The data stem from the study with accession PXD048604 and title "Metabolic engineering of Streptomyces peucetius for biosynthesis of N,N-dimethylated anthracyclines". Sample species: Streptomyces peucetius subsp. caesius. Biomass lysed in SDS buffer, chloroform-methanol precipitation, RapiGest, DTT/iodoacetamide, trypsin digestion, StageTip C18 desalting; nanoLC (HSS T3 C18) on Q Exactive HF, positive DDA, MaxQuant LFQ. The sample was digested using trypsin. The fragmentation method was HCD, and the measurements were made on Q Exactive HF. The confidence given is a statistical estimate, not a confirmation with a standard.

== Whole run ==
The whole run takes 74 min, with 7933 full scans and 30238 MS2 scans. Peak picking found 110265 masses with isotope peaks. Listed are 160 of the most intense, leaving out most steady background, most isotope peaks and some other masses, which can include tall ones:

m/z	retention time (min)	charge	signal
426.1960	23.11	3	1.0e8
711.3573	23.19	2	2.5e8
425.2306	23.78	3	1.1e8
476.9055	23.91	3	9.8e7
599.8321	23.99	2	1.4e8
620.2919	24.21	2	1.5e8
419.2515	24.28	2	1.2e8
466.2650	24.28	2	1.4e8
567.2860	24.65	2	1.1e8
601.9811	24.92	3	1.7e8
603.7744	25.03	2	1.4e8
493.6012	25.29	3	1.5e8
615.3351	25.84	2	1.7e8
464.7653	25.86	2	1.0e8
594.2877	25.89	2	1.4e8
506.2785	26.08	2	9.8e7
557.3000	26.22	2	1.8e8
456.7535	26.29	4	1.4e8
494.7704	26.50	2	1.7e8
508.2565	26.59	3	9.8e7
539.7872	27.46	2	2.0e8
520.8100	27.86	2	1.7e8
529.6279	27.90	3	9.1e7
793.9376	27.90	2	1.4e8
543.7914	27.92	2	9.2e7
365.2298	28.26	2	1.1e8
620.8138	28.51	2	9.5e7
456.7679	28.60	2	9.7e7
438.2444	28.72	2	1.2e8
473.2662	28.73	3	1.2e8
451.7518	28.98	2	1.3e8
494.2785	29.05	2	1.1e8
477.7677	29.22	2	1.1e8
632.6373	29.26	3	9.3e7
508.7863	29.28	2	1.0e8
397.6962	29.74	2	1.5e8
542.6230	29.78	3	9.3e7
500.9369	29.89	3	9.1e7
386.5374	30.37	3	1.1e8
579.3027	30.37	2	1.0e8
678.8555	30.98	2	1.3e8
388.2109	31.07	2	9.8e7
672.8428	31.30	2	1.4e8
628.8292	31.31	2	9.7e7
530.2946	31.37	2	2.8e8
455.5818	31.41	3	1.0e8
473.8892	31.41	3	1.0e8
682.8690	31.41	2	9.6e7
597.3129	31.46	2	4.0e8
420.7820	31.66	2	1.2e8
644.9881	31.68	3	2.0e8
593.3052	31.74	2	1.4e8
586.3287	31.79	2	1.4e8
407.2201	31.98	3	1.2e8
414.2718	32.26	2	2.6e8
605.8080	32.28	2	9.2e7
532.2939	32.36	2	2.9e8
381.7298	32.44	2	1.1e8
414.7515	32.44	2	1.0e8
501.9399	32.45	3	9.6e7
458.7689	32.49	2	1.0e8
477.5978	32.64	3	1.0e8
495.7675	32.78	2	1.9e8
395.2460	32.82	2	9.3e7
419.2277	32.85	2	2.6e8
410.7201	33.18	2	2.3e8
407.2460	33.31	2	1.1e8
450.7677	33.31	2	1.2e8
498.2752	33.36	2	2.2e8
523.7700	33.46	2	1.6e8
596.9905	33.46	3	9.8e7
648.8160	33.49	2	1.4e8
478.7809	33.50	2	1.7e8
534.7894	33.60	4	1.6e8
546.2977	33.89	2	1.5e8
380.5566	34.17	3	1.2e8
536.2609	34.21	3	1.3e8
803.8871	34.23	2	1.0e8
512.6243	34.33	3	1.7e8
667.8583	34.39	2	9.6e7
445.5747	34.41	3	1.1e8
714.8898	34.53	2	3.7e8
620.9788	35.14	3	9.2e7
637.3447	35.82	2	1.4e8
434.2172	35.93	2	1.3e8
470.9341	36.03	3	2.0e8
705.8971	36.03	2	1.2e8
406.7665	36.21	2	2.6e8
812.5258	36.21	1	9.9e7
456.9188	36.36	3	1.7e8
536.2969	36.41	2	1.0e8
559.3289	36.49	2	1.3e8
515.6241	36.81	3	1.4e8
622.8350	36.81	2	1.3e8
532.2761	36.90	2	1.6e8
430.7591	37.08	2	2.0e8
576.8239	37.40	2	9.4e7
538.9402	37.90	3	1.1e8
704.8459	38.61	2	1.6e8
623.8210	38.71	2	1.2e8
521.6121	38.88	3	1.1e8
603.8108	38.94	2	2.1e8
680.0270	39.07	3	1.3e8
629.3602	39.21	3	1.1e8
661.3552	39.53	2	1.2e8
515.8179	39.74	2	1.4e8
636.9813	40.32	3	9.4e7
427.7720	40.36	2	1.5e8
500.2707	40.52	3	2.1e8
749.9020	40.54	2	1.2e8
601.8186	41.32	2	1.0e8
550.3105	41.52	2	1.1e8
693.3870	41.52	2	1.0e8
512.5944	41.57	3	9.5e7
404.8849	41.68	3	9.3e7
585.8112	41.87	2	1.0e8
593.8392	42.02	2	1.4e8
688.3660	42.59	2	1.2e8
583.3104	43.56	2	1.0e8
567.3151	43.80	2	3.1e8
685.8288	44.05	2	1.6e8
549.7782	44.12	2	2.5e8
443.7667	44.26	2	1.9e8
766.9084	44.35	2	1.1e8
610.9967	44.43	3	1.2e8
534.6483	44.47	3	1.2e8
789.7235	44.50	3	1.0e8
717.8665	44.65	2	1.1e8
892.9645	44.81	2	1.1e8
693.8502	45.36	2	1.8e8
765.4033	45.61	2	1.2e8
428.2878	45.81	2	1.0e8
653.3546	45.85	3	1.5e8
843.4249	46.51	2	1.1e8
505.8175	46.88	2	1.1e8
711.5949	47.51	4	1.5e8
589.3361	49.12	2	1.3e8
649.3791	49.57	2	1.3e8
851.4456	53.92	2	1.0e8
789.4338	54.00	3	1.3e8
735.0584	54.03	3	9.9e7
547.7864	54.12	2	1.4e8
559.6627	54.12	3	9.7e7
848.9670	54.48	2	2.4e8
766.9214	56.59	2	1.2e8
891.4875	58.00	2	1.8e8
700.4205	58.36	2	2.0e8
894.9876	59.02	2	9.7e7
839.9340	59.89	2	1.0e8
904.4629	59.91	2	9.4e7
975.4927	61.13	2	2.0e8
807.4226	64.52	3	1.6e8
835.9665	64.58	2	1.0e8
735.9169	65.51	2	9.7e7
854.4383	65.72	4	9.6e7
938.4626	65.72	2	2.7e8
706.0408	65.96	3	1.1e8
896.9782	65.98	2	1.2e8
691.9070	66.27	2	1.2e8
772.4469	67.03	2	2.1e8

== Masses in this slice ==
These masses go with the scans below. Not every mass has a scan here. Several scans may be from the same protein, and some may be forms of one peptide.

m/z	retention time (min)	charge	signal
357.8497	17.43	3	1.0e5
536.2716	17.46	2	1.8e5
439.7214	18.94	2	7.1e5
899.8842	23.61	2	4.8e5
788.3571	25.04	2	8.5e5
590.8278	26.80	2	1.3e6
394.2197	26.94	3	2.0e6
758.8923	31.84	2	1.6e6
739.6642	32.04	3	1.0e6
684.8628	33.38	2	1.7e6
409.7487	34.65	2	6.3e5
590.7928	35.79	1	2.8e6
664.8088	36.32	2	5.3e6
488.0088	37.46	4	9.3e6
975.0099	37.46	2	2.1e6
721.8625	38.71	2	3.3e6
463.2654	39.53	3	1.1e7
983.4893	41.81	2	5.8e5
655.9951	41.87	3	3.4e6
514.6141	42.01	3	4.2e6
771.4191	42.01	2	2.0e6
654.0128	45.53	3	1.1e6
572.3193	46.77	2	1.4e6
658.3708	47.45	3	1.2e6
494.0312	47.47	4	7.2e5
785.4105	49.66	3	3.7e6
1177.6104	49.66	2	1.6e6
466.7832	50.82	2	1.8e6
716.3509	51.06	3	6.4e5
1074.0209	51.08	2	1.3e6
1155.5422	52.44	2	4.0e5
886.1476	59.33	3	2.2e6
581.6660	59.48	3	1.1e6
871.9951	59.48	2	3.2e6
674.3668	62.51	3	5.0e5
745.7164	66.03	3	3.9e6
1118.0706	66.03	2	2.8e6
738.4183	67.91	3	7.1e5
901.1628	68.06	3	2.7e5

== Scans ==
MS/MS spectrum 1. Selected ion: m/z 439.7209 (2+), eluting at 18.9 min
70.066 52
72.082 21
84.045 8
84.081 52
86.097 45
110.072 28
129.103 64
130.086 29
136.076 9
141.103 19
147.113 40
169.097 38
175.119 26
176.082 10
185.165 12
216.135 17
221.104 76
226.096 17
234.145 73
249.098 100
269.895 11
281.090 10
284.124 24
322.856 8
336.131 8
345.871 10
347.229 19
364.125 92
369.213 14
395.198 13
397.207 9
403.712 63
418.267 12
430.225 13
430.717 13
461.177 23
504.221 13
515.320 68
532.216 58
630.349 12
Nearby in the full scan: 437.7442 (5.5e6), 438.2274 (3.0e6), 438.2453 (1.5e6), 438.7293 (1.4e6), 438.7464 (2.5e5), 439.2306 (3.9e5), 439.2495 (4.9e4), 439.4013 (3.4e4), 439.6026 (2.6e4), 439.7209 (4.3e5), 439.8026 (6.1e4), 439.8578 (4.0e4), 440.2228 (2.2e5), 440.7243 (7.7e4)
Identified fragments:
* 84.045 = imm E-H2O
* 84.081 = imm K-NH3
* 86.097 = imm L/I
* 129.103 = y1-H2O
* 130.086 = y1-NH3
* 147.113 = y1
* 216.135 = y2-H2O
* 234.145 = y2
* 347.229 = y3
* 430.717 = parent-H2O²⁺
* 532.216 = b4
Best hit: [Acetyl]-MQTELSK (less likely)

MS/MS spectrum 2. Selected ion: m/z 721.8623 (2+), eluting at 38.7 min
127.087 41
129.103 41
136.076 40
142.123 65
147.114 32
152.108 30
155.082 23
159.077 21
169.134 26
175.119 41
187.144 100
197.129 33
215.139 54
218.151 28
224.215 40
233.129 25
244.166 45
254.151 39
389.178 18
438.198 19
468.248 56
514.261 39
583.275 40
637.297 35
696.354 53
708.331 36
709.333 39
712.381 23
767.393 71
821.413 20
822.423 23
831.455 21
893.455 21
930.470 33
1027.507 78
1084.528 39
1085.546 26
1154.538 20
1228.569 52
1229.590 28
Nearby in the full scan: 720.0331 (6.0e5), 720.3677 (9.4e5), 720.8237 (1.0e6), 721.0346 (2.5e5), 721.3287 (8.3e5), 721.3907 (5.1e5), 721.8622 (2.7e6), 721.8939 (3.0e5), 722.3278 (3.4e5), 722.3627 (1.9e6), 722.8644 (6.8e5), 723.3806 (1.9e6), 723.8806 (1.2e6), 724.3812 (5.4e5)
Identified fragments:
* 127.087 = int. GP-CO
* 129.103 = y1-H2O
* 136.076 = imm Y
* 147.114 = y1
* 155.082 = int. GP
* 159.077 = int. TG
* 187.144 = a2
* 197.129 = b2-H2O
* 215.139 = b2
* 218.151 = y2
* 244.166 = a3
* 254.151 = b3-H2O
* 468.248 = y4
* 514.261 = y9²⁺
* 583.275 = y5
* 696.354 = y6
* 767.393 = y7
* 930.470 = y8
* 1027.507 = y9
* 1084.528 = y10
* 1154.538 = y11-NH3
* 1228.569 = y12
Best hit: LTGSGPYALDSYAK (almost certain)

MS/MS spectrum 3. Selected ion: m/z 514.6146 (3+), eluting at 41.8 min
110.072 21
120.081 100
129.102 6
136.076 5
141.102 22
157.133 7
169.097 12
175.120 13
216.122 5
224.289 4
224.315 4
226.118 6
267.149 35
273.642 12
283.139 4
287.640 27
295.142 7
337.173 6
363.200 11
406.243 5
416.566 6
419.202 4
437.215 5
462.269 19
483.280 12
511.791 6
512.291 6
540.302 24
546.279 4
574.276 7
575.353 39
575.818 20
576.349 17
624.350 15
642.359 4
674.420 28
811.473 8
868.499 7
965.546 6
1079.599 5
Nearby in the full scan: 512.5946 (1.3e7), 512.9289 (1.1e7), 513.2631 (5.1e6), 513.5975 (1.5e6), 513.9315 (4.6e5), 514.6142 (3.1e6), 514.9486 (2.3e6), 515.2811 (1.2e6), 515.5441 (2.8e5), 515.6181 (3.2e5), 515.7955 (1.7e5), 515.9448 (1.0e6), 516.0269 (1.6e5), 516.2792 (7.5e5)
Identified fragments:
* 110.072 = imm H
* 120.081 = imm F
* 141.102 = int. PA-CO
* 169.097 = int. PA
* 175.120 = y1
* 226.118 = int. PAG
* 267.149 = a2
* 283.139 = int. PAGG
* 295.142 = b2
* 363.200 = y3
* 406.243 = y7²⁺
* 416.566 = y13³⁺
* 437.215 = int. PAGGPG
* 462.269 = y4
* 483.280 = y9²⁺
* 511.791 = y10²⁺
* 512.291 = y10²⁺ M+1
* 540.302 = y11²⁺
* 575.353 = y5
* 575.818 = y12²⁺
* 624.350 = y13²⁺
* 674.420 = y6
* 811.473 = y7
* 868.499 = y8
* 965.546 = y9
* 1079.599 = y11
Best hit: FFPAGGPGHVLVTSR (almost certain)

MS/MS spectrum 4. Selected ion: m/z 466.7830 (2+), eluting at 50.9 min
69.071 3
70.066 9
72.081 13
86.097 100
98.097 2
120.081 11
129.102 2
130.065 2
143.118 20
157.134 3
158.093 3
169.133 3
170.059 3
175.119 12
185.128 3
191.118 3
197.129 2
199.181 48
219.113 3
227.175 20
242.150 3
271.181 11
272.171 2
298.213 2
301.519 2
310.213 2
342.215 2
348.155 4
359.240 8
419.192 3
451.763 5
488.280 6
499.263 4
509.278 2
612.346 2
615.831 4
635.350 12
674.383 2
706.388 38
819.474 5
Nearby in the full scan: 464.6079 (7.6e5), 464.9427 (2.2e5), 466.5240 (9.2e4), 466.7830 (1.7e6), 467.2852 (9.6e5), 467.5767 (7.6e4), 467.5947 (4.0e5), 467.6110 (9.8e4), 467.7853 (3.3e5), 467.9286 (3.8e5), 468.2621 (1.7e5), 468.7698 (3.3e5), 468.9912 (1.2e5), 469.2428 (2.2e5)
Identified fragments:
* 86.097 = imm L/I
* 120.081 = imm F
* 157.134 = int. LA-CO
* 158.093 = y1-NH3
* 175.119 = y1
* 185.128 = int. LA
* 191.118 = int. AF-CO
* 199.181 = a2
* 219.113 = int. AF
* 227.175 = b2
* 298.213 = b3
* 342.215 = y3-NH3
* 348.155 = int. AFE
* 359.240 = y3
* 419.192 = int. AFEA
* 488.280 = y4
* 635.350 = y5
* 706.388 = y6
* 819.474 = y7
Best hit: ILAFEALR (almost certain)
From: rRNA cytosine-C5-methyltransferase (OGH68_06000, A0ABY6I255)

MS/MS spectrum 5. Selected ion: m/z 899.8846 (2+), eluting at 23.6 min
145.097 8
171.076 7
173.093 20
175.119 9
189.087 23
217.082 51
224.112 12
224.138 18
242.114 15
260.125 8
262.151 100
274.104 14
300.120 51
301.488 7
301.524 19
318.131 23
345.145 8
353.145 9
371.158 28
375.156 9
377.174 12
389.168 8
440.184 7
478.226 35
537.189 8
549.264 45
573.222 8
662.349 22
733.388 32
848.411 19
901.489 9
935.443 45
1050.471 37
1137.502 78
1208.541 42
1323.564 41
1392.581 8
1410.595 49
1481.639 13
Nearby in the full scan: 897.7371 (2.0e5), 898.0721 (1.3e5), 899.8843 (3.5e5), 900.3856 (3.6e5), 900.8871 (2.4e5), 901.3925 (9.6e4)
Identified fragments:
* 145.097 = int. TA-CO
* 173.093 = int. TA
* 175.119 = y1
* 189.087 = a2
* 217.082 = b2
* 242.114 = int. TAS-H2O
* 260.125 = int. TAS
* 262.151 = y2
* 274.104 = int. ASD
* 300.120 = b3-H2O
* 318.131 = b3
* 371.158 = b4-H2O
* 377.174 = y3
* 389.168 = b4
* 478.226 = y4
* 549.264 = y5
* 662.349 = y6
* 733.388 = y7
* 848.411 = y8
* 935.443 = y9
* 1050.471 = y10
* 1137.502 = y11
* 1208.541 = y12
* 1323.564 = y13
* 1392.581 = y14-H2O
* 1410.595 = y14
* 1481.639 = y15
Best hit: SETASDASDSDALATDSR (almost certain)

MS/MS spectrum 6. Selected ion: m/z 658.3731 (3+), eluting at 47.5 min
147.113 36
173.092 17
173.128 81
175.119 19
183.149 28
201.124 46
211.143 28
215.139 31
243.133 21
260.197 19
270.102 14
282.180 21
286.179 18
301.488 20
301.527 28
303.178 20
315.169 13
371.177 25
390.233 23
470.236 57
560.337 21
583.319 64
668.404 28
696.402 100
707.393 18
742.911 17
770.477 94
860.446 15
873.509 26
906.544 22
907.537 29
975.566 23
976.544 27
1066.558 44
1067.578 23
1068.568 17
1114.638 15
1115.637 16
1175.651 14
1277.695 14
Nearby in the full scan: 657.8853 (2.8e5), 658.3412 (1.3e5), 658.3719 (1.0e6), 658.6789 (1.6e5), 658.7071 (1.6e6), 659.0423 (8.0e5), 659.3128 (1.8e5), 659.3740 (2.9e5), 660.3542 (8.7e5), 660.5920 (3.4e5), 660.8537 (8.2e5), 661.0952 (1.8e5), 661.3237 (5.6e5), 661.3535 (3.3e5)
Identified fragments:
* 147.113 = y1
* 183.149 = int. IP-CO
* 211.143 = int. IP
* 282.180 = int. PLA
* 286.179 = y3-NH3
* 315.169 = int. AVSG
* 371.177 = int. PLC[Carbamidomethyl]
* 390.233 = y4
* 470.236 = b4
* 560.337 = y6
* 583.319 = b5
* 696.402 = b6
* 707.393 = b12²⁺
* 742.911 = b13²⁺
* 770.477 = y8
* 906.544 = b8
* 907.537 = y9
* 1066.558 = b9
* 1067.578 = y10
* 1277.695 = y12
Best hit: RTPDLIPLC[Carbamidomethyl]HPLAVSGVK (almost certain)

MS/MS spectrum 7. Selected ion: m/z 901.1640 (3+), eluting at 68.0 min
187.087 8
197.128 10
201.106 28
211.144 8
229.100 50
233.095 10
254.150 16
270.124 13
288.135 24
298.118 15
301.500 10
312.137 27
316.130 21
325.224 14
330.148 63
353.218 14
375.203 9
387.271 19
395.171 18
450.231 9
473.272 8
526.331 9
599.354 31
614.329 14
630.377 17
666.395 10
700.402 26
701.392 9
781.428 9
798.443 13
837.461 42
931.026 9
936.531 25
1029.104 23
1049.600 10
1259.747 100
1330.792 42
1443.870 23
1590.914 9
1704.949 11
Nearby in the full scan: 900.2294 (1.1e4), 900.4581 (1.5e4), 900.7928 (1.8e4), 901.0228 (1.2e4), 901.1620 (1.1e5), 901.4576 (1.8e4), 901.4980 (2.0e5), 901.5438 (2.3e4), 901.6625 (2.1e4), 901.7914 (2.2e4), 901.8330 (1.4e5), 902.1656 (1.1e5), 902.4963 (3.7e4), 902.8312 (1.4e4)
Identified fragments:
* 197.128 = int. PV
* 201.106 = int. PM-CO
* 211.144 = int. PL
* 229.100 = int. PM
* 233.095 = int. MT
* 254.150 = int. PVG
* 288.135 = a2
* 298.118 = b2-H2O
* 312.137 = int. PMT-H2O
* 316.130 = b2
* 330.148 = int. PMT
* 353.218 = int. PVGV
* 375.203 = int. NFL
* 387.271 = y3
* 395.171 = b3-H2O
* 599.354 = y5
* 614.329 = int. PVGVNF
* 630.377 = y11²⁺
* 700.402 = y6
* 837.461 = y7
* 931.026 = y17²⁺
* 936.531 = y8
* 1029.104 = y19²⁺
* 1049.600 = y9
* 1259.747 = y11
* 1330.792 = y12
* 1443.870 = y13
* 1590.914 = y14
* 1704.949 = y15
Best hit: EWPMTPVGVNFLAPLLVHTPDVIR (highly likely)
From: PrgI family protein (OGH68_17170, A0ABY6I874)

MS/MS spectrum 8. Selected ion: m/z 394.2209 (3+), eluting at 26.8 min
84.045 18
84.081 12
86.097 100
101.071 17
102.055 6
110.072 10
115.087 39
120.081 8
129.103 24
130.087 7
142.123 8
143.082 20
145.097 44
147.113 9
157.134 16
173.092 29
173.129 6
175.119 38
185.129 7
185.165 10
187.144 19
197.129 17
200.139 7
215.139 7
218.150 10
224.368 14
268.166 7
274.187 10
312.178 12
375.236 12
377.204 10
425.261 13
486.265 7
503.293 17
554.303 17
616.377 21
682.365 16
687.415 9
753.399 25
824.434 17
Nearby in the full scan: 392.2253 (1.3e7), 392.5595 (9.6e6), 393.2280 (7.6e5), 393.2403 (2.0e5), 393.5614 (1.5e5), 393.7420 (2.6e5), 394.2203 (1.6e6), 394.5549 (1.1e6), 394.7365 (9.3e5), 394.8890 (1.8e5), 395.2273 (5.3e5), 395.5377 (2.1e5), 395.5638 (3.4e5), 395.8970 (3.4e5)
Identified fragments:
* 84.045 = imm E-H2O
* 86.097 = imm L/I
* 101.071 = imm Q
* 102.055 = imm E
* 110.072 = imm H
* 115.087 = a2
* 143.082 = b2
* 145.097 = int. TA-CO
* 157.134 = int. AL-CO
* 173.092 = int. TA
* 175.119 = y1
* 185.129 = int. AL
* 187.144 = int. LT-CO
* 197.129 = int. LT-H2O
* 215.139 = int. LT
* 312.178 = y2
* 377.204 = y6²⁺
* 425.261 = y3
* 554.303 = y4
* 682.365 = y5
* 753.399 = y6
* 824.434 = y7
Best hit: AALTAAQELHR (almost certain)

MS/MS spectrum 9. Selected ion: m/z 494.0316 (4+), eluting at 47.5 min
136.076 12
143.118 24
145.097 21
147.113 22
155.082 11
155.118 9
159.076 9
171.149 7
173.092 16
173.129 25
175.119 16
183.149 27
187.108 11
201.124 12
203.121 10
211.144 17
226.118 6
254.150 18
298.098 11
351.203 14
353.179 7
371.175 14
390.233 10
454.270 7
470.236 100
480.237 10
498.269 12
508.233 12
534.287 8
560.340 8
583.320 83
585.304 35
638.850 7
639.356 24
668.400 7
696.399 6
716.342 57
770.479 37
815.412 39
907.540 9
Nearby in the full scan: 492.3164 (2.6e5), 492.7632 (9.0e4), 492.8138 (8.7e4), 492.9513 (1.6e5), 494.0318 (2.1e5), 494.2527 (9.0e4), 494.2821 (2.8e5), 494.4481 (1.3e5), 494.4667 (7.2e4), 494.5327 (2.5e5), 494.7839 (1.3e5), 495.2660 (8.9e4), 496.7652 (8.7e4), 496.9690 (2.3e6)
The same neutral mass as scan 6, in a different charge state and at about the same time. The peaks in common include that scan's b4, b5, b6, y1, y4, y6, y8 and y9.
Identified fragments:
* 147.113 = y1
* 183.149 = int. IP-CO
* 187.108 = y4-NH3²⁺
* 211.144 = int. IP
* 298.098 = int. C[Carbamidomethyl]H
* 371.175 = int. PLC[Carbamidomethyl]
* 390.233 = y4
* 454.270 = y9²⁺
* 470.236 = b4
* 508.233 = int. PLC[Carbamidomethyl]H
* 534.287 = y10²⁺
* 560.340 = y6
* 583.320 = b5
* 639.356 = y12²⁺
* 696.399 = b6
* 770.479 = y8
* 907.540 = y9
Best hit: RTPDLIPLC[Carbamidomethyl]HPLAVSGVK (almost certain)
Another precursor seems to contribute: ATVMSFGFK/2 at m/z 494.25, with b2 173.092, y3 351.203, y4 498.269, y5 585.304, y6 716.342, y7 815.412

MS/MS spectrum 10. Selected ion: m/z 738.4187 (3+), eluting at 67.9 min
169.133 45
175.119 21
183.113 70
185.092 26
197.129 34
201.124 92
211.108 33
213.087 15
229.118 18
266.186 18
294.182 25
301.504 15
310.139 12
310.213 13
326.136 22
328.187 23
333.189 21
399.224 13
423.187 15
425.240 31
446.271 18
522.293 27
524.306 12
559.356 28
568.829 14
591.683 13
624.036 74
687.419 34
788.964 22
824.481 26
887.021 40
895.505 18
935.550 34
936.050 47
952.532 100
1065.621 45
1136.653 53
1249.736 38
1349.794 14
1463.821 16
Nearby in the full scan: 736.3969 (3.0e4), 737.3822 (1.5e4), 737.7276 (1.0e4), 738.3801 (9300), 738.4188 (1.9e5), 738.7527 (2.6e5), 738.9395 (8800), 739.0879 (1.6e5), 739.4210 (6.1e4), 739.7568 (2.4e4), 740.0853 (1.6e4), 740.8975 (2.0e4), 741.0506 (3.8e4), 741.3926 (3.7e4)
Identified fragments:
* 169.133 = int. PV-CO
* 175.119 = y1
* 185.092 = int. DP-CO
* 197.129 = int. PV
* 201.124 = a2
* 211.108 = b2-H2O
* 213.087 = int. DP
* 229.118 = b2
* 294.182 = int. PPV
* 310.139 = int. DPP
* 310.213 = int. PVL
* 326.136 = b3-H2O
* 328.187 = int. VLD
* 333.189 = y3
* 399.224 = int. DVLA
* 423.187 = b4-H2O
* 425.240 = int. PVLD
* 446.271 = y4
* 522.293 = int. PPVLD
* 524.306 = y10-H2O²⁺
* 559.356 = y5
* 568.829 = y11²⁺
* 624.036 = y18³⁺
* 687.419 = y6
* 788.964 = y15²⁺
* 824.481 = y7
* 887.021 = y17²⁺
* 895.505 = y8
* 935.550 = y18²⁺
* 936.050 = y18²⁺ M+1
* 952.532 = y9
* 1065.621 = y10
* 1136.653 = y11
* 1249.736 = y12
* 1463.821 = y14
Best hit: EVDPPVLDVLALGAHQLLGTR (almost certain)
From: rRNA cytosine-C5-methyltransferase (OGH68_06000, A0ABY6I255)

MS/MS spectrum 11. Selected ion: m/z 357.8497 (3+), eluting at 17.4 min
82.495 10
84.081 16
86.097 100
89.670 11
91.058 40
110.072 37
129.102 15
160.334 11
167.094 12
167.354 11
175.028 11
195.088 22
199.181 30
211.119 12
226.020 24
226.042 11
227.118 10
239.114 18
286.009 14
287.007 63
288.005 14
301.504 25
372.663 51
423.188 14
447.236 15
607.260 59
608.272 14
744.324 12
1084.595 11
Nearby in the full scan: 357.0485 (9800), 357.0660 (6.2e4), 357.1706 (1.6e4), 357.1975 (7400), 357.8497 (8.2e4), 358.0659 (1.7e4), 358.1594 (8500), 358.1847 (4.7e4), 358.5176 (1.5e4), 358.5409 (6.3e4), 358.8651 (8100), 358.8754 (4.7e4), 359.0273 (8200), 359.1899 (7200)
Identified fragments:
* 86.097 = imm L/I
* 110.072 = imm H
* 199.181 = a2
* 211.119 = int. TH-CO
* 239.114 = int. TH
* 372.663 = y6²⁺
* 423.188 = y7²⁺
* 447.236 = y4
* 607.260 = y5
* 744.324 = y6
Best hit: LLTHC[Carbamidomethyl]NTGR (almost certain)

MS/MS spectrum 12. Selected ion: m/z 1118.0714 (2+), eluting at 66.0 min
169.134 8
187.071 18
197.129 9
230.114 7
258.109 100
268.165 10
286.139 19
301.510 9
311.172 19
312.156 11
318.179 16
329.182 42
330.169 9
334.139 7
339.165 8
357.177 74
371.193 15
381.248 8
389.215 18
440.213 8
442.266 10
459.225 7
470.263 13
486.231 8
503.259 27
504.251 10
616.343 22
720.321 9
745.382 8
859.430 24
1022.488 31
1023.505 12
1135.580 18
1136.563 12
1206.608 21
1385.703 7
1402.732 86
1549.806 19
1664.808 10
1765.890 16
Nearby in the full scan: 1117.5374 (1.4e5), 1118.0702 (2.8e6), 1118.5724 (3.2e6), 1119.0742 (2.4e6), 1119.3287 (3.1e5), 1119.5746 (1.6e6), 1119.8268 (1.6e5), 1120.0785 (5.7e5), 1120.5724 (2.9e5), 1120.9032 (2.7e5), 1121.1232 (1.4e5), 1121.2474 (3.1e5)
Identified fragments:
* 169.134 = int. PV-CO
* 187.071 = b2
* 197.129 = int. PV
* 230.114 = a3
* 258.109 = b3
* 268.165 = int. PVA
* 286.139 = int. DAV
* 312.156 = int. ITD-H2O
* 318.179 = y4
* 329.182 = a4
* 330.169 = int. ITD
* 339.165 = b4-H2O
* 357.177 = b4
* 381.248 = int. PVAL
* 389.215 = y5
* 442.266 = a5
* 459.225 = int. DFPV
* 470.263 = b5
* 486.231 = y6-NH3
* 503.259 = y6
* 616.343 = y7
* 745.382 = y8
* 859.430 = y9
* 1022.488 = y10
* 1135.580 = y11
* 1206.608 = y12
* 1385.703 = y14-NH3
* 1402.732 = y14
* 1549.806 = y15
* 1765.890 = y17
Best hit: ADAVITDFPVALYNELNAGGGK (almost certain)
From: ABC transporter substrate-binding protein (OGH68_24620, A0ABY6IDS4)

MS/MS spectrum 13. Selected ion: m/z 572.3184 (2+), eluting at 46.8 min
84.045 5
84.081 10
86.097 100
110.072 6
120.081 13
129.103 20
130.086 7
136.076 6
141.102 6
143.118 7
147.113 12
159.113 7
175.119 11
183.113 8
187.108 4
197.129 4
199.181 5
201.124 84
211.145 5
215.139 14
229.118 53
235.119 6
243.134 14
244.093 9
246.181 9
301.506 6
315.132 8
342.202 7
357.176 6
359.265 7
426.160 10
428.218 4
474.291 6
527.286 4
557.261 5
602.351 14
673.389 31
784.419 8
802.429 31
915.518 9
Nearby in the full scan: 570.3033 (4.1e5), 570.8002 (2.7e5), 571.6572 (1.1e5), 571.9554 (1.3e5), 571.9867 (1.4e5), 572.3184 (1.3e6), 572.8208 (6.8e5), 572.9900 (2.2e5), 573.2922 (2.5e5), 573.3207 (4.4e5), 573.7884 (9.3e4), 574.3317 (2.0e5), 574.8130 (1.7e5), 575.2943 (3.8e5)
Identified fragments:
* 84.045 = imm E-H2O
* 84.081 = imm K-NH3
* 86.097 = imm L/I
* 129.103 = y1-H2O
* 130.086 = y1-NH3
* 147.113 = y1
* 201.124 = a2
* 215.139 = int. IE-CO
* 229.118 = b2
* 243.134 = int. IE
* 244.093 = int. GAD
* 246.181 = y2
* 315.132 = int. AGAD
* 342.202 = b3
* 357.176 = int. GADI
* 359.265 = y3
* 474.291 = y4
* 602.351 = y6
* 673.389 = y7
* 784.419 = y8-H2O
* 802.429 = y8
* 915.518 = y9
Best hit: DLIEAGADIVK (almost certain)
From: GMP reductase (guaB1, A0ABY6I5N4)

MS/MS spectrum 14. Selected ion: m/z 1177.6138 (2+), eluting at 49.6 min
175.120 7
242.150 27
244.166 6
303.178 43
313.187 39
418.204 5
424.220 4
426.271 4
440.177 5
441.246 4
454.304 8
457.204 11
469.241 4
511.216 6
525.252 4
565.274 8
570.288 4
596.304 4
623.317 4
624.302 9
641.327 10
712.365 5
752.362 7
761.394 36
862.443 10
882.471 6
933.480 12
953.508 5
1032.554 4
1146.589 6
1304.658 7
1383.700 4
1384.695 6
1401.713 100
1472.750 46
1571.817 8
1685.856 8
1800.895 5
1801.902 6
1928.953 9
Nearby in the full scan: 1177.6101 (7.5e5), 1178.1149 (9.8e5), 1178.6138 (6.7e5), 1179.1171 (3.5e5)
Identified fragments:
* 175.120 = y1
* 242.150 = b2
* 303.178 = y3
* 313.187 = b3
* 418.204 = y4
* 426.271 = b4
* 469.241 = int. PGTNV
* 565.274 = y5
* 761.394 = y7
* 862.443 = y8
* 882.471 = b9
* 933.480 = y9
* 953.508 = b10
* 1032.554 = y10
* 1146.589 = y11
* 1304.658 = y13
* 1383.700 = y14-H2O
* 1384.695 = y14-NH3
* 1401.713 = y14
* 1472.750 = y15
* 1571.817 = y16
* 1685.856 = y17
* 1800.895 = y18
* 1801.902 = y18 M+1
* 1928.953 = y20
Best hit: LQAIGADNVAPGTNVATPVFDGAR (almost certain)

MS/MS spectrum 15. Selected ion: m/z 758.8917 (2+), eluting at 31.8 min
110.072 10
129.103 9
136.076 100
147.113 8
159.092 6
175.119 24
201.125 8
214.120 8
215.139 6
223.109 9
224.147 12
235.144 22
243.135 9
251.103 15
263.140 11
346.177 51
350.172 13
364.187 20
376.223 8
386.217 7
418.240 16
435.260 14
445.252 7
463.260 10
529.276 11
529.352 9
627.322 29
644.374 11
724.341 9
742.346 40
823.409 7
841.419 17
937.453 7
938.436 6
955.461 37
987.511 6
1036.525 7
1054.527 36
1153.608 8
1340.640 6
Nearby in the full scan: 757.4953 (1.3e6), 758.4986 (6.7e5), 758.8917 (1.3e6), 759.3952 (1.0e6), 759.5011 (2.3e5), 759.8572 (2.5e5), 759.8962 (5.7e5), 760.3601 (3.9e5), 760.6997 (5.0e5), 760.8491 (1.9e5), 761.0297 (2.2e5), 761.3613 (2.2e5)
Identified fragments: no ion series assigned
Best hit: unidentified

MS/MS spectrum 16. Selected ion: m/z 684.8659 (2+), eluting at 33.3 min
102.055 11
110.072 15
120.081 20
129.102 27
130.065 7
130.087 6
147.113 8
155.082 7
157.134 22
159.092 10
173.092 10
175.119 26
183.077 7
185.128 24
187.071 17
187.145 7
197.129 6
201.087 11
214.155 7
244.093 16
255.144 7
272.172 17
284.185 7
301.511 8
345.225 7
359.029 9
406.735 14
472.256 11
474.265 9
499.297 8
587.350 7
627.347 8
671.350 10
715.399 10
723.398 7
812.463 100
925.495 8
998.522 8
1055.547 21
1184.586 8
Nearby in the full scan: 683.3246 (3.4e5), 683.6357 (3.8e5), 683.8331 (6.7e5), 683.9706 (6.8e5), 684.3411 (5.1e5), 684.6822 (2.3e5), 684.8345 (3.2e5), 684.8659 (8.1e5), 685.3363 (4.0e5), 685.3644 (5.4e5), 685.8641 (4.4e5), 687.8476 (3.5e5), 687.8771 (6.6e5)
Identified fragments:
* 102.055 = imm E
* 155.082 = int. PG
* 157.134 = a2
* 173.092 = int. AE-CO
* 175.119 = y1
* 183.077 = int. AE-H2O
* 185.128 = b2
* 187.071 = int. EG
* 201.087 = int. AE
* 244.093 = int. EGG
* 345.225 = y3
* 406.735 = y8²⁺
* 474.265 = y4
* 587.350 = y5
* 812.463 = y8
* 998.522 = y10
* 1055.547 = y11
* 1184.586 = y12
Best hit: LAEGGEPGAIEAVR (highly likely)
From: rRNA cytosine-C5-methyltransferase (OGH68_06000, A0ABY6I255)

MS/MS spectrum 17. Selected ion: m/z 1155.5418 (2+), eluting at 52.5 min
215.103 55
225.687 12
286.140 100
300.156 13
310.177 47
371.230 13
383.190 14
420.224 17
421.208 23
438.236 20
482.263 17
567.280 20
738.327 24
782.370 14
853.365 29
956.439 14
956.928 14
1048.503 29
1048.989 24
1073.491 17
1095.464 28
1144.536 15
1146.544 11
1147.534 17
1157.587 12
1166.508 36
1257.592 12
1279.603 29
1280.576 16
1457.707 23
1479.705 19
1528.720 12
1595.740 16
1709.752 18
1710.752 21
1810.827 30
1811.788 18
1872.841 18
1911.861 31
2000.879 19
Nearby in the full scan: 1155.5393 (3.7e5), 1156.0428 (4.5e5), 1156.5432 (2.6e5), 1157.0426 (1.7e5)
Identified fragments: no ion series assigned
Best hit: unknown

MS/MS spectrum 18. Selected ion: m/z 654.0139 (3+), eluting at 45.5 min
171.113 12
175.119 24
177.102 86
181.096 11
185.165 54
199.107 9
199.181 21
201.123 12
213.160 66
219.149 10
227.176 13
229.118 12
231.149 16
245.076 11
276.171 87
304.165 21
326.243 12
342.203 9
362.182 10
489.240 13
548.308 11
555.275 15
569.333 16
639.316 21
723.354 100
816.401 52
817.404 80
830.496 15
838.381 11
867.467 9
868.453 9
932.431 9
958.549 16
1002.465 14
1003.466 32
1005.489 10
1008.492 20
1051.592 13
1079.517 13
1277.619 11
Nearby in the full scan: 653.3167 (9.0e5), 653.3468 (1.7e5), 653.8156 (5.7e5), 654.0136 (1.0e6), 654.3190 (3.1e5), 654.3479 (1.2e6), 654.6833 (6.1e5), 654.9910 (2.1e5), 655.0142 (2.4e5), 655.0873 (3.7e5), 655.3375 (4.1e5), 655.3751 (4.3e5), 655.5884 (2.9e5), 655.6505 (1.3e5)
Identified fragments:
* 175.119 = y1
* 185.165 = a2
* 213.160 = b2
* 304.165 = y2
* 326.243 = b3
* 342.203 = int. ILD
* 362.182 = y6²⁺
* 489.240 = y4
* 555.275 = int. PTAGLD
* 639.316 = y12²⁺
* 723.354 = y6
* 838.381 = y7
* 1008.492 = y9
* 1079.517 = y10
* 1277.619 = y12
Best hit: VLILDEPTAGLDPHGQER (almost certain)
From: ABC transporter ATP-binding protein (OGH68_02460, A0ABY6IH71)

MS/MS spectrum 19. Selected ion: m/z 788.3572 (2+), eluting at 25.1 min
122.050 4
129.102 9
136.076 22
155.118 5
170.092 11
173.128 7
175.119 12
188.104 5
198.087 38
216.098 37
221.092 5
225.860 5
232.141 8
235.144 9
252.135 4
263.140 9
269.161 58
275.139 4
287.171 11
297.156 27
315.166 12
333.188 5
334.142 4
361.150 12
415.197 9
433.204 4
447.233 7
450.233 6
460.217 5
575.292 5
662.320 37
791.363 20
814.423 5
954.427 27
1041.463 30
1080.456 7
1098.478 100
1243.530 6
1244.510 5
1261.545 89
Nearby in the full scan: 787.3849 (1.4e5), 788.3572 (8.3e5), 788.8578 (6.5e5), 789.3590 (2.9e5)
Identified fragments:
* 136.076 = imm Y
* 175.119 = y1
* 188.104 = a3
* 198.087 = b3-H2O
* 216.098 = b3
* 221.092 = int. YG
* 232.141 = y2
* 235.144 = int. VY-CO
* 263.140 = int. VY
* 287.171 = a4
* 297.156 = b4-H2O
* 315.166 = b4
* 333.188 = y3
* 447.233 = y4
* 460.217 = b5-H2O
* 575.292 = y5
* 662.320 = y6
* 791.363 = y7
* 954.427 = y8
* 1041.463 = y9
* 1098.478 = y10
* 1243.530 = b12
* 1244.510 = y11-NH3
* 1261.545 = y11
Best hit: GGTVYGSYESQNTGR (almost certain)

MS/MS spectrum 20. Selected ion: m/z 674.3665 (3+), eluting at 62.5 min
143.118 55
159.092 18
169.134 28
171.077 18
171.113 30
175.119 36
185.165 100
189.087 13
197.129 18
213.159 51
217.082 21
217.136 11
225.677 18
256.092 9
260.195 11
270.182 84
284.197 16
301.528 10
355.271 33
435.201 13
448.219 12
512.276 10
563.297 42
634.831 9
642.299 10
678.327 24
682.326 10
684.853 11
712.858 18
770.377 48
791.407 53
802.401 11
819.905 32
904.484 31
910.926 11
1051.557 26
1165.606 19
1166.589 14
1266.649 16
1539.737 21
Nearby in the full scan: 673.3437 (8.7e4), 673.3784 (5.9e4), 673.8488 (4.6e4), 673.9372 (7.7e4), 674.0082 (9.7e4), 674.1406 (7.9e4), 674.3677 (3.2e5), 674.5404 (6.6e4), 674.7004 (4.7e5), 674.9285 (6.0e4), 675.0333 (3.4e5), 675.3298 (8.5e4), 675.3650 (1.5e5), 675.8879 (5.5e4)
Identified fragments:
* 143.118 = int. LG-CO
* 171.113 = int. LG
* 175.119 = y1
* 185.165 = a2
* 213.159 = b2
* 270.182 = b3
* 284.197 = int. LGI
* 435.201 = y3
* 563.297 = y4
* 678.327 = y5
* 712.858 = y12²⁺
* 770.377 = y13²⁺
* 791.407 = y6
* 819.905 = y14²⁺
* 904.484 = y7
* 1051.557 = y8
* 1165.606 = y9
* 1266.649 = y10
* 1539.737 = y13
Best hit: VLGIVN[Deamidated]GTTNFILDKMER (highly likely)

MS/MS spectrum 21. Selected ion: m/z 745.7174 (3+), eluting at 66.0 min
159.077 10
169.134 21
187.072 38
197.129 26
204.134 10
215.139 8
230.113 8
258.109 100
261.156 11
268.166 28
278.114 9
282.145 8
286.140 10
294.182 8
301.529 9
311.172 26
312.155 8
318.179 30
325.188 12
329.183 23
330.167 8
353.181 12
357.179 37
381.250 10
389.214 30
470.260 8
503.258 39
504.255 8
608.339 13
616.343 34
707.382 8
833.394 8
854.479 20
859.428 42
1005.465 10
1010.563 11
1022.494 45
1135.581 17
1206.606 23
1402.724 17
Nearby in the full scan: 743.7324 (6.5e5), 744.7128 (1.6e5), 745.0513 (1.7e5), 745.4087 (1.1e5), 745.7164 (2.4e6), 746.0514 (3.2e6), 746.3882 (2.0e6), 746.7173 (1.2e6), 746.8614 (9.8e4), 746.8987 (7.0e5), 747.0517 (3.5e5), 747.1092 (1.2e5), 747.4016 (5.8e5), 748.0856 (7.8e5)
The same neutral mass as scan 12, in a different charge state and at about the same time. Shared peaks include that scan's y5, y6, y7, y9, y10, y11, y12 and y14.
Identified fragments:
* 159.077 = a2
* 169.134 = int. PV-CO
* 187.072 = b2
* 197.129 = int. PV
* 204.134 = y2
* 215.139 = int. IT
* 230.113 = a3
* 258.109 = b3
* 261.156 = y3
* 268.166 = int. PVA
* 278.114 = int. YN
* 286.140 = int. DAV
* 312.155 = int. ITD-H2O
* 318.179 = y4
* 329.183 = a4
* 330.167 = int. ITD
* 357.179 = b4
* 381.250 = int. PVAL
* 389.214 = y5
* 470.260 = b5
* 503.258 = y6
* 616.343 = y7
* 833.394 = b8
* 859.428 = y9
* 1005.465 = y10-NH3
* 1022.494 = y10
* 1135.581 = y11
* 1206.606 = y12
* 1402.724 = y14
Best hit: ADAVITDFPVALYNELNAGGGK (almost certain)
From: ABC transporter substrate-binding protein (OGH68_24620, A0ABY6IDS4)

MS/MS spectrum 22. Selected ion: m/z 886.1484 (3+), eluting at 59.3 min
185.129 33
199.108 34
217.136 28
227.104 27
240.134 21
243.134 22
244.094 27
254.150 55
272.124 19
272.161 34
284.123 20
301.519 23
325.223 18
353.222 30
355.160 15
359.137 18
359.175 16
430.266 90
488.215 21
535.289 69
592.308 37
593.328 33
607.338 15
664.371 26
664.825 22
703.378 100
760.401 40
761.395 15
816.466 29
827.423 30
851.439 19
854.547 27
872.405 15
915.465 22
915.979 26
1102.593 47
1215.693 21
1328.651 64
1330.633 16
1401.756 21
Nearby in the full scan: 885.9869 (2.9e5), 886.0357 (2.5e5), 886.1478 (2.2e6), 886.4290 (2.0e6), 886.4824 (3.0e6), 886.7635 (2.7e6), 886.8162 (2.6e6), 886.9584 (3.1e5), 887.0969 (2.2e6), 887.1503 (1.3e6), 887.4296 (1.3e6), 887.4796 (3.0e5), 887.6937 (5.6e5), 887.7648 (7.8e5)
Identified fragments:
* 185.129 = b2
* 244.094 = int. GGE
* 254.150 = b3-H2O
* 272.161 = b3
* 353.222 = b4-H2O
* 535.289 = y5
* 664.371 = y12-NH3²⁺
* 703.378 = y7
* 816.466 = y8
* 851.439 = y17²⁺
* 915.465 = y19²⁺
* 1215.693 = y11
* 1401.756 = y13
Best hit: LASVLETLGAGGGEGEITK[Carbamidomethyl]LPAPSGFK (less likely)

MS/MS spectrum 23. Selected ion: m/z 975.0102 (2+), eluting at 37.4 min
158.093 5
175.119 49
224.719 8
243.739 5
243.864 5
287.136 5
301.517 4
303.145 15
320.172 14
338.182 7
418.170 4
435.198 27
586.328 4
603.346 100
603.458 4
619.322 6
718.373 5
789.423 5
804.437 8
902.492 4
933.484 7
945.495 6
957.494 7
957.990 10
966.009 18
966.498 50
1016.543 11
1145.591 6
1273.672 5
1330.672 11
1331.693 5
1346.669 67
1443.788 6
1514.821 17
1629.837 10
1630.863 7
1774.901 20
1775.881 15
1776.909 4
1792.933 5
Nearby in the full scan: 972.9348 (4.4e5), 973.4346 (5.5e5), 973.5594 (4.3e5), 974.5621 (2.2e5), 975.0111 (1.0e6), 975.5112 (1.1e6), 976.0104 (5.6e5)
Identified fragments:
* 158.093 = y1-NH3
* 175.119 = y1
* 287.136 = y2-NH3
* 303.145 = b2-NH3
* 320.172 = b2
* 418.170 = b3-NH3
* 435.198 = b3
* 586.328 = y5-NH3
* 603.346 = y5
* 619.322 = b5
* 718.373 = y6
* 789.423 = y7
* 804.437 = b7
* 902.492 = y8
* 933.484 = b8
* 966.009 = parent-H2O²⁺
* 966.498 = parent-NH3²⁺
* 1016.543 = y9
* 1145.591 = y10
* 1273.672 = y11
* 1346.669 = b12
* 1443.788 = y13
* 1514.821 = y14
* 1629.837 = y15
* 1774.901 = b16
Best hit: YRDALGKENIADLSVER (almost certain)

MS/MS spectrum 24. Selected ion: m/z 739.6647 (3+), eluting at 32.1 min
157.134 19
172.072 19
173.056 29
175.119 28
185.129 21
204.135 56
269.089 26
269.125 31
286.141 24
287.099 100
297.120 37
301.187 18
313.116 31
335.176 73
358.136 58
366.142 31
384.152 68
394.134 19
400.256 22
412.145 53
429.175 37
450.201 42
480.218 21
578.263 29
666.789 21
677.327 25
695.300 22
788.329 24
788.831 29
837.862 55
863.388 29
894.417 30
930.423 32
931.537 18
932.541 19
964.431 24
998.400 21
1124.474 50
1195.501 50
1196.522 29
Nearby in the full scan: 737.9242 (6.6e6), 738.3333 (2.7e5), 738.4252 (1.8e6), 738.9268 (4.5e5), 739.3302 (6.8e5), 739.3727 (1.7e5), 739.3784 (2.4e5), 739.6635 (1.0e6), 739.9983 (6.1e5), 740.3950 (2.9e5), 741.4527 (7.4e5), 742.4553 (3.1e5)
Identified fragments:
* 157.134 = int. AI-CO
* 172.072 = int. GN
* 173.056 = b2
* 185.129 = int. AI
* 204.135 = y2
* 269.089 = b3-H2O
* 286.141 = int. VAD
* 287.099 = b3
* 335.176 = y3
* 358.136 = b4
* 412.145 = b5-NH3
* 429.175 = b5
* 450.201 = y4
* 578.263 = y5
* 666.789 = y12²⁺
* 677.327 = y6
* 695.300 = y13²⁺
* 788.329 = y15²⁺
* 788.831 = y15²⁺ M+1
* 837.862 = y16²⁺
* 863.388 = y8
* 894.417 = y17²⁺
* 964.431 = y9
* 998.400 = b20-NH3²⁺
* 1124.474 = y10
* 1195.501 = y11
Best hit: DGNAAIVADGHAC[Carbamidomethyl]TGEVQDMGK with an M+1 precursor (almost certain)

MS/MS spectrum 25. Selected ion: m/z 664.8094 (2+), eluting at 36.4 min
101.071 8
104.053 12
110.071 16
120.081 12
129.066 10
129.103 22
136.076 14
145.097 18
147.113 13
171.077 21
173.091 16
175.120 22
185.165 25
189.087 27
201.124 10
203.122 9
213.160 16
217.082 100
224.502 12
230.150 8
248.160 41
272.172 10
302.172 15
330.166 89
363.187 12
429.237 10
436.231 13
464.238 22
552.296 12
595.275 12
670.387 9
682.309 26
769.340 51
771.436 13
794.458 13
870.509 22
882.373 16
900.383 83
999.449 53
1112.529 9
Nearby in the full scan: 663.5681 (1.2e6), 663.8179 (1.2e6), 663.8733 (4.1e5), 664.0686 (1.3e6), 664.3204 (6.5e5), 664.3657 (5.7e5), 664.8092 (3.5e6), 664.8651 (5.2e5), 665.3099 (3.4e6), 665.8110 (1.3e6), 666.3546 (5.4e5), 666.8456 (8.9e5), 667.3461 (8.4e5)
Identified fragments:
* 104.053 = imm M
* 129.103 = y1-H2O
* 147.113 = y1
* 185.165 = int. IV-CO
* 189.087 = a2
* 213.160 = int. IV
* 217.082 = b2
* 230.150 = y2-H2O
* 248.160 = y2
* 302.172 = a3
* 330.166 = b3
* 363.187 = y3
* 429.237 = b4
* 464.238 = y4
* 595.275 = y5
* 682.309 = y6
* 769.340 = y7
* 882.373 = y8-H2O
* 900.383 = y8
* 999.449 = y9
* 1112.529 = y10
Best hit: TDIVMSSMTDTK (almost certain)
From: ABC transporter substrate-binding protein (OGH68_24620, A0ABY6IDS4)

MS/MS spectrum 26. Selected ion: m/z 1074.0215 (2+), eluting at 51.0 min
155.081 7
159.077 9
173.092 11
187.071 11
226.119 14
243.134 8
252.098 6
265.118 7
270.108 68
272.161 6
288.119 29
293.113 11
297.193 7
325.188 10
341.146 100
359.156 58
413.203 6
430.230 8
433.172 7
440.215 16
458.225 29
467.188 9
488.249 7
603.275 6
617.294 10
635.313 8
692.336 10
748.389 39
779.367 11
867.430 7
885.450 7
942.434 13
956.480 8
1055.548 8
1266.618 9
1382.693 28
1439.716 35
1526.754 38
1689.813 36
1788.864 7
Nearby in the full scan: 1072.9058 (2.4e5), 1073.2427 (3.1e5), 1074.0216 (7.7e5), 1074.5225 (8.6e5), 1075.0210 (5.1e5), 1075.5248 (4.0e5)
Identified fragments:
* 155.081 = int. GP
* 159.077 = a2
* 173.092 = int. AT
* 187.071 = b2
* 226.119 = int. PGA
* 243.134 = y2-H2O
* 265.118 = int. YE-CO
* 270.108 = b3-H2O
* 272.161 = int. TAV
* 288.119 = b3
* 293.113 = int. YE
* 325.188 = int. PGAV
* 341.146 = b4-H2O
* 359.156 = b4
* 430.230 = a5
* 440.215 = b5-H2O
* 458.225 = b5
* 488.249 = int. PGAVY
* 603.275 = b6-H2O
* 617.294 = int. PGAVYE
* 635.313 = int. PTEVAH
* 748.389 = y7
* 867.430 = y8-H2O
* 885.450 = y8
* 956.480 = y9
* 1055.548 = y10
* 1382.693 = y13
* 1439.716 = y14
* 1526.754 = y15
* 1689.813 = y16
Best hit: DATAVYSGPTEVAHPGAVYEI (almost certain)

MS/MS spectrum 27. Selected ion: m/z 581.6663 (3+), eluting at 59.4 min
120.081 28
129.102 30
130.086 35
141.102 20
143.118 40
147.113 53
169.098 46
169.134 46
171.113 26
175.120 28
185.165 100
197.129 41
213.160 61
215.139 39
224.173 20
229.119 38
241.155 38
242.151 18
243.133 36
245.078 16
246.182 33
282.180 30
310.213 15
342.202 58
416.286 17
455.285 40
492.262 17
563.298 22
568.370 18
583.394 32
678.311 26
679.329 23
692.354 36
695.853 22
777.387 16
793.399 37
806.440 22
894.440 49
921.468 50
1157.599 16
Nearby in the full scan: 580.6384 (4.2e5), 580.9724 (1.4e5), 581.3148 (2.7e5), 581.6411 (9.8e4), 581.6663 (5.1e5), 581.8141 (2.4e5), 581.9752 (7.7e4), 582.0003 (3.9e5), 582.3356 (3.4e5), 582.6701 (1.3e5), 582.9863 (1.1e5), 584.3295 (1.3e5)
Identified fragments:
* 129.102 = y1-H2O
* 130.086 = y1-NH3
* 141.102 = int. PA-CO
* 147.113 = y1
* 169.098 = int. PA
* 185.165 = a2
* 197.129 = int. LT-H2O
* 213.160 = b2
* 215.139 = int. LT
* 229.119 = int. VE
* 243.133 = int. EL
* 246.182 = y2
* 282.180 = int. IPA
* 342.202 = b3
* 455.285 = b4
* 568.370 = b5
* 692.354 = y6
* 793.399 = y7
* 806.440 = y15-H2O²⁺
* 894.440 = y8
* 1157.599 = y11-H2O
Best hit: LVELIPALTTSEETVK (almost certain)

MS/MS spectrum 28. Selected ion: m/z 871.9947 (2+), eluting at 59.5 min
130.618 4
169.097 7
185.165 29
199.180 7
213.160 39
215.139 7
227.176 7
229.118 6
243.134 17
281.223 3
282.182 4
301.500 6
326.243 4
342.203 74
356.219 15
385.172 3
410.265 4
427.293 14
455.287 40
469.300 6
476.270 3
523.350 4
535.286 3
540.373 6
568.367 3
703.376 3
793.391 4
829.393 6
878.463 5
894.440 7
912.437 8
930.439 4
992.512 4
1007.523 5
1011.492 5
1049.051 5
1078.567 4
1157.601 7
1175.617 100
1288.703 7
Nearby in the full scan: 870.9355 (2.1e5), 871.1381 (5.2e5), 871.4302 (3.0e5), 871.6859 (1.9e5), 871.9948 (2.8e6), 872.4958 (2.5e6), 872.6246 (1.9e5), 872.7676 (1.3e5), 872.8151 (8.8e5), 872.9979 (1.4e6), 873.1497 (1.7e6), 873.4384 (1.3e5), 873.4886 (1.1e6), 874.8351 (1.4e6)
The same neutral mass as scan 27, at another charge and at about the same time. Shared peaks include scan 27's b2, b3, b4, b5, y7 and y8.
Identified fragments:
* 169.097 = int. PA
* 185.165 = a2
* 199.180 = int. LI-CO
* 213.160 = b2
* 215.139 = int. LT
* 227.176 = int. LI
* 229.118 = int. VE
* 243.134 = int. EL
* 282.182 = int. IPA
* 342.203 = b3
* 356.219 = int. ELI
* 427.293 = a4
* 455.287 = b4
* 476.270 = y4
* 540.373 = a5
* 568.367 = b5
* 793.391 = y7
* 894.440 = y8
* 1007.523 = y9
* 1078.567 = y10
* 1157.601 = y11-H2O
* 1175.617 = y11
* 1288.703 = y12
Best hit: LVELIPALTTSEETVK (almost certain)

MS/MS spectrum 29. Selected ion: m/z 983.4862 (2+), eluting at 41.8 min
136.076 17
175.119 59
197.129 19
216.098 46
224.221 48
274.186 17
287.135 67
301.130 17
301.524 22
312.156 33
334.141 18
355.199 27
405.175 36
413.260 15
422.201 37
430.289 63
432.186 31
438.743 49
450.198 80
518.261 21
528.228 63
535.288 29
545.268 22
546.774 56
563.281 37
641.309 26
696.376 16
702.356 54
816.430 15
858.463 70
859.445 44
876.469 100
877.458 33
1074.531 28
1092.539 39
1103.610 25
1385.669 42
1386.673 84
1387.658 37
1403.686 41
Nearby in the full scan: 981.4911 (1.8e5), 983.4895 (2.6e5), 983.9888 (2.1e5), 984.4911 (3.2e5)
Identified fragments:
* 136.076 = imm Y
* 175.119 = y1
* 197.129 = int. PV
* 216.098 = b3
* 274.186 = y2
* 287.135 = b4
* 312.156 = int. PVD
* 413.260 = y3-NH3
* 422.201 = a5
* 430.289 = y3
* 432.186 = b5-H2O
* 450.198 = b5
* 528.228 = int. PVDTD
* 535.288 = a6
* 545.268 = b6-H2O
* 546.774 = y9²⁺
* 563.281 = b6
* 696.376 = y6-NH3
* 702.356 = y12²⁺
* 858.463 = y7-H2O
* 859.445 = y7-NH3
* 876.469 = y7
* 1074.531 = y9-H2O
* 1092.539 = y9
* 1385.669 = y12-H2O
* 1386.673 = y12-NH3
* 1403.686 = y12
Best hit: SGAAYLPVDTDYPADRVR (almost certain)

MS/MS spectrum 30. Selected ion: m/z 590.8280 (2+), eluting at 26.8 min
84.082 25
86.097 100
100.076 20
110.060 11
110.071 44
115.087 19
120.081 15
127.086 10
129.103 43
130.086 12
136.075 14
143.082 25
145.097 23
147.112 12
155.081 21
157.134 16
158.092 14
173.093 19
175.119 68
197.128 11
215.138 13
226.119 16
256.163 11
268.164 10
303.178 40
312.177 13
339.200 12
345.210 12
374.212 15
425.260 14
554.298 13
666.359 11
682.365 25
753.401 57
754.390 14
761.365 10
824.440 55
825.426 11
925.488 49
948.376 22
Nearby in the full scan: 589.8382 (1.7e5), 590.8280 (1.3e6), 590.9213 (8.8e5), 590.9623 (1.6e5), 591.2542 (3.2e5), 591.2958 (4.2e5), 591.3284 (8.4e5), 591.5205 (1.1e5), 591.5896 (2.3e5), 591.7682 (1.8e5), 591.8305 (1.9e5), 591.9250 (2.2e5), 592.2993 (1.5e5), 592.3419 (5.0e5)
The same neutral mass as scan 8, at another charge and at about the same time. Recurring here: scan 8's b2, y1, y2, y3, y4, y5, y6 and y7.
Identified fragments:
* 86.097 = imm L/I
* 110.071 = imm H
* 115.087 = a2
* 143.082 = b2
* 145.097 = int. TA-CO
* 155.081 = int. TA-H2O
* 158.092 = y1-NH3
* 173.093 = int. TA
* 175.119 = y1
* 197.128 = int. LT-H2O
* 215.138 = int. LT
* 256.163 = b3
* 312.177 = y2
* 339.200 = b4-H2O
* 425.260 = y3
* 554.298 = y4
* 682.365 = y5
* 753.401 = y6
* 824.440 = y7
* 925.488 = y8
Best hit: AALTAAQELHR (almost certain)

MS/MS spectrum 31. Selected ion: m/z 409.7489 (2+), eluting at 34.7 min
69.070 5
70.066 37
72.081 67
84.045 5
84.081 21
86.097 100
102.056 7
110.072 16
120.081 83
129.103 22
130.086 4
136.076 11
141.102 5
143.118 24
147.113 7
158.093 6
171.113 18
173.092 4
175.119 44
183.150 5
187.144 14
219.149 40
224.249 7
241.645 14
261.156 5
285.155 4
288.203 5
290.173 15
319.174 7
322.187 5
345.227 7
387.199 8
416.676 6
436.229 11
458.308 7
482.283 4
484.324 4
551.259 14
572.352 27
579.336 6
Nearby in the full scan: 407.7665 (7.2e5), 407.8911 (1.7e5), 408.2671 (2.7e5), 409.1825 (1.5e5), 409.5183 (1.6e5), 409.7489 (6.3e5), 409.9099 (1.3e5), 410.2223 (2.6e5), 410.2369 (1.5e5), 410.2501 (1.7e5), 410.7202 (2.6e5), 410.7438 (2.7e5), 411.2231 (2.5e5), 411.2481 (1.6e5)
Identified fragments:
* 72.081 = imm V
* 86.097 = imm L/I
* 120.081 = imm F
* 143.118 = int. AV-CO
* 158.093 = y1-NH3
* 171.113 = int. AV
* 175.119 = y1
* 219.149 = a2
* 285.155 = int. VNA
* 288.203 = y2
* 458.308 = y4
* 572.352 = y5
Best hit: FVNAVLR (about even)
From: rRNA cytosine-C5-methyltransferase (OGH68_06000, A0ABY6I255), if the peptide is right

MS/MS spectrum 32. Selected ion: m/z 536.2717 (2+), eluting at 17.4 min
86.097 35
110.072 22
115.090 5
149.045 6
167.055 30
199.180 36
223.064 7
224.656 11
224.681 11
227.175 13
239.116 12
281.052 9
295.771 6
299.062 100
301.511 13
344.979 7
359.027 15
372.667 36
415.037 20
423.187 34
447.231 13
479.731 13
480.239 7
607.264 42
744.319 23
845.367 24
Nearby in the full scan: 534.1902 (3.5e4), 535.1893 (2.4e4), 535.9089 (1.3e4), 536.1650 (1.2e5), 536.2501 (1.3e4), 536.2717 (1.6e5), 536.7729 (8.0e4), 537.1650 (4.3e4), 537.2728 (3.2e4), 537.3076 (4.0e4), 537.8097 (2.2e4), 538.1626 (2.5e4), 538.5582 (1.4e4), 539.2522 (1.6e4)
Same neutral mass as scan 11, at another charge and at about the same time. Recurring here: scan 11's y4, y5, y6, y6²⁺ and y7²⁺.
Identified fragments:
* 86.097 = imm L/I
* 110.072 = imm H
* 199.180 = a2
* 227.175 = b2
* 239.116 = int. TH
* 372.667 = y6²⁺
* 423.187 = y7²⁺
* 447.231 = y4
* 479.731 = y8²⁺
* 607.264 = y5
* 744.319 = y6
* 845.367 = y7
Best hit: LLTHC[Carbamidomethyl]NTGR (almost certain)

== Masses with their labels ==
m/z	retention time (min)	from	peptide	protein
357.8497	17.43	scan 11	LLTHC[Carbamidomethyl]NTGR	-
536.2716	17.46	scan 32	LLTHC[Carbamidomethyl]NTGR	-
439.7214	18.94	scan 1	[Acetyl]-MQTELSK (only a guess)	-
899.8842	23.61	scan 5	SETASDASDSDALATDSR	-
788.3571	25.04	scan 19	GGTVYGSYESQNTGR	-
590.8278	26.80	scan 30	AALTAAQELHR	-
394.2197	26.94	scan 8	AALTAAQELHR	-
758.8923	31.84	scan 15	unknown	-
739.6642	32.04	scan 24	DGNAAIVADGHAC[Carbamidomethyl]TGEVQDMGK with an M+1 precursor	-
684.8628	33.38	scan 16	LAEGGEPGAIEAVR	rRNA cytosine-C5-methyltransferase (A0ABY6I255)
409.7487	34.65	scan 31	FVNAVLR (uncertain)	rRNA cytosine-C5-methyltransferase (A0ABY6I255), if the peptide is right
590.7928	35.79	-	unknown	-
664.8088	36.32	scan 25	TDIVMSSMTDTK	ABC transporter substrate-binding protein (A0ABY6IDS4)
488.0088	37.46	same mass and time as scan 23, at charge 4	YRDALGKENIADLSVER	-
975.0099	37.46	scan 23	YRDALGKENIADLSVER	-
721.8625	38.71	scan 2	LTGSGPYALDSYAK	-
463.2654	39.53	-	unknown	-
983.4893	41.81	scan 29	SGAAYLPVDTDYPADRVR	-
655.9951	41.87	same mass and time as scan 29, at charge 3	SGAAYLPVDTDYPADRVR	-
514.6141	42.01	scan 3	FFPAGGPGHVLVTSR	-
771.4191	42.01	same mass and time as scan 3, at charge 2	FFPAGGPGHVLVTSR	-
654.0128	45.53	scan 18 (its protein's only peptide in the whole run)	VLILDEPTAGLDPHGQER	ABC transporter ATP-binding protein (A0ABY6IH71) (rests on one peptide)
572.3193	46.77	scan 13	DLIEAGADIVK	guaB1
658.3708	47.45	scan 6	RTPDLIPLC[Carbamidomethyl]HPLAVSGVK	-
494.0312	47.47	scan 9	RTPDLIPLC[Carbamidomethyl]HPLAVSGVK	-
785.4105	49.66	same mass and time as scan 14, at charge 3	LQAIGADNVAPGTNVATPVFDGAR	-
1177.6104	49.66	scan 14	LQAIGADNVAPGTNVATPVFDGAR	-
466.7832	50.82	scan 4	ILAFEALR	rRNA cytosine-C5-methyltransferase (A0ABY6I255)
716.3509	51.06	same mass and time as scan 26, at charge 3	DATAVYSGPTEVAHPGAVYEI	-
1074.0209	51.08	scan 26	DATAVYSGPTEVAHPGAVYEI	-
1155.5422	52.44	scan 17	unknown	-
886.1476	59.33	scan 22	LASVLETLGAGGGEGEITK[Carbamidomethyl]LPAPSGFK (only a guess)	-
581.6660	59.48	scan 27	LVELIPALTTSEETVK	-
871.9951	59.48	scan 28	LVELIPALTTSEETVK	-
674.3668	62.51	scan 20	VLGIVN[Deamidated]GTTNFILDKMER	-
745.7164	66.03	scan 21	ADAVITDFPVALYNELNAGGGK	ABC transporter substrate-binding protein (A0ABY6IDS4)
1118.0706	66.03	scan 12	ADAVITDFPVALYNELNAGGGK	ABC transporter substrate-binding protein (A0ABY6IDS4)
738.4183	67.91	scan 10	EVDPPVLDVLALGAHQLLGTR	rRNA cytosine-C5-methyltransferase (A0ABY6I255)
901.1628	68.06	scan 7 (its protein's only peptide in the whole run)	EWPMTPVGVNFLAPLLVHTPDVIR	PrgI family protein (A0ABY6I874) (rests on one peptide)

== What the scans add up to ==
- Scans 4, 10 and 16: 3 peptides of rRNA cytosine-C5-methyltransferase (OGH68_06000, A0ABY6I255). These scans cover residues 23-30, 92-112 and 242-255 of its 477 residues. Scan 31 may belong here too.
- Scans 12, 21 and 25: 2 peptides of ABC transporter substrate-binding protein (OGH68_24620, A0ABY6IDS4). These scans cover residues 127-138 and 229-250 of its 315 residues.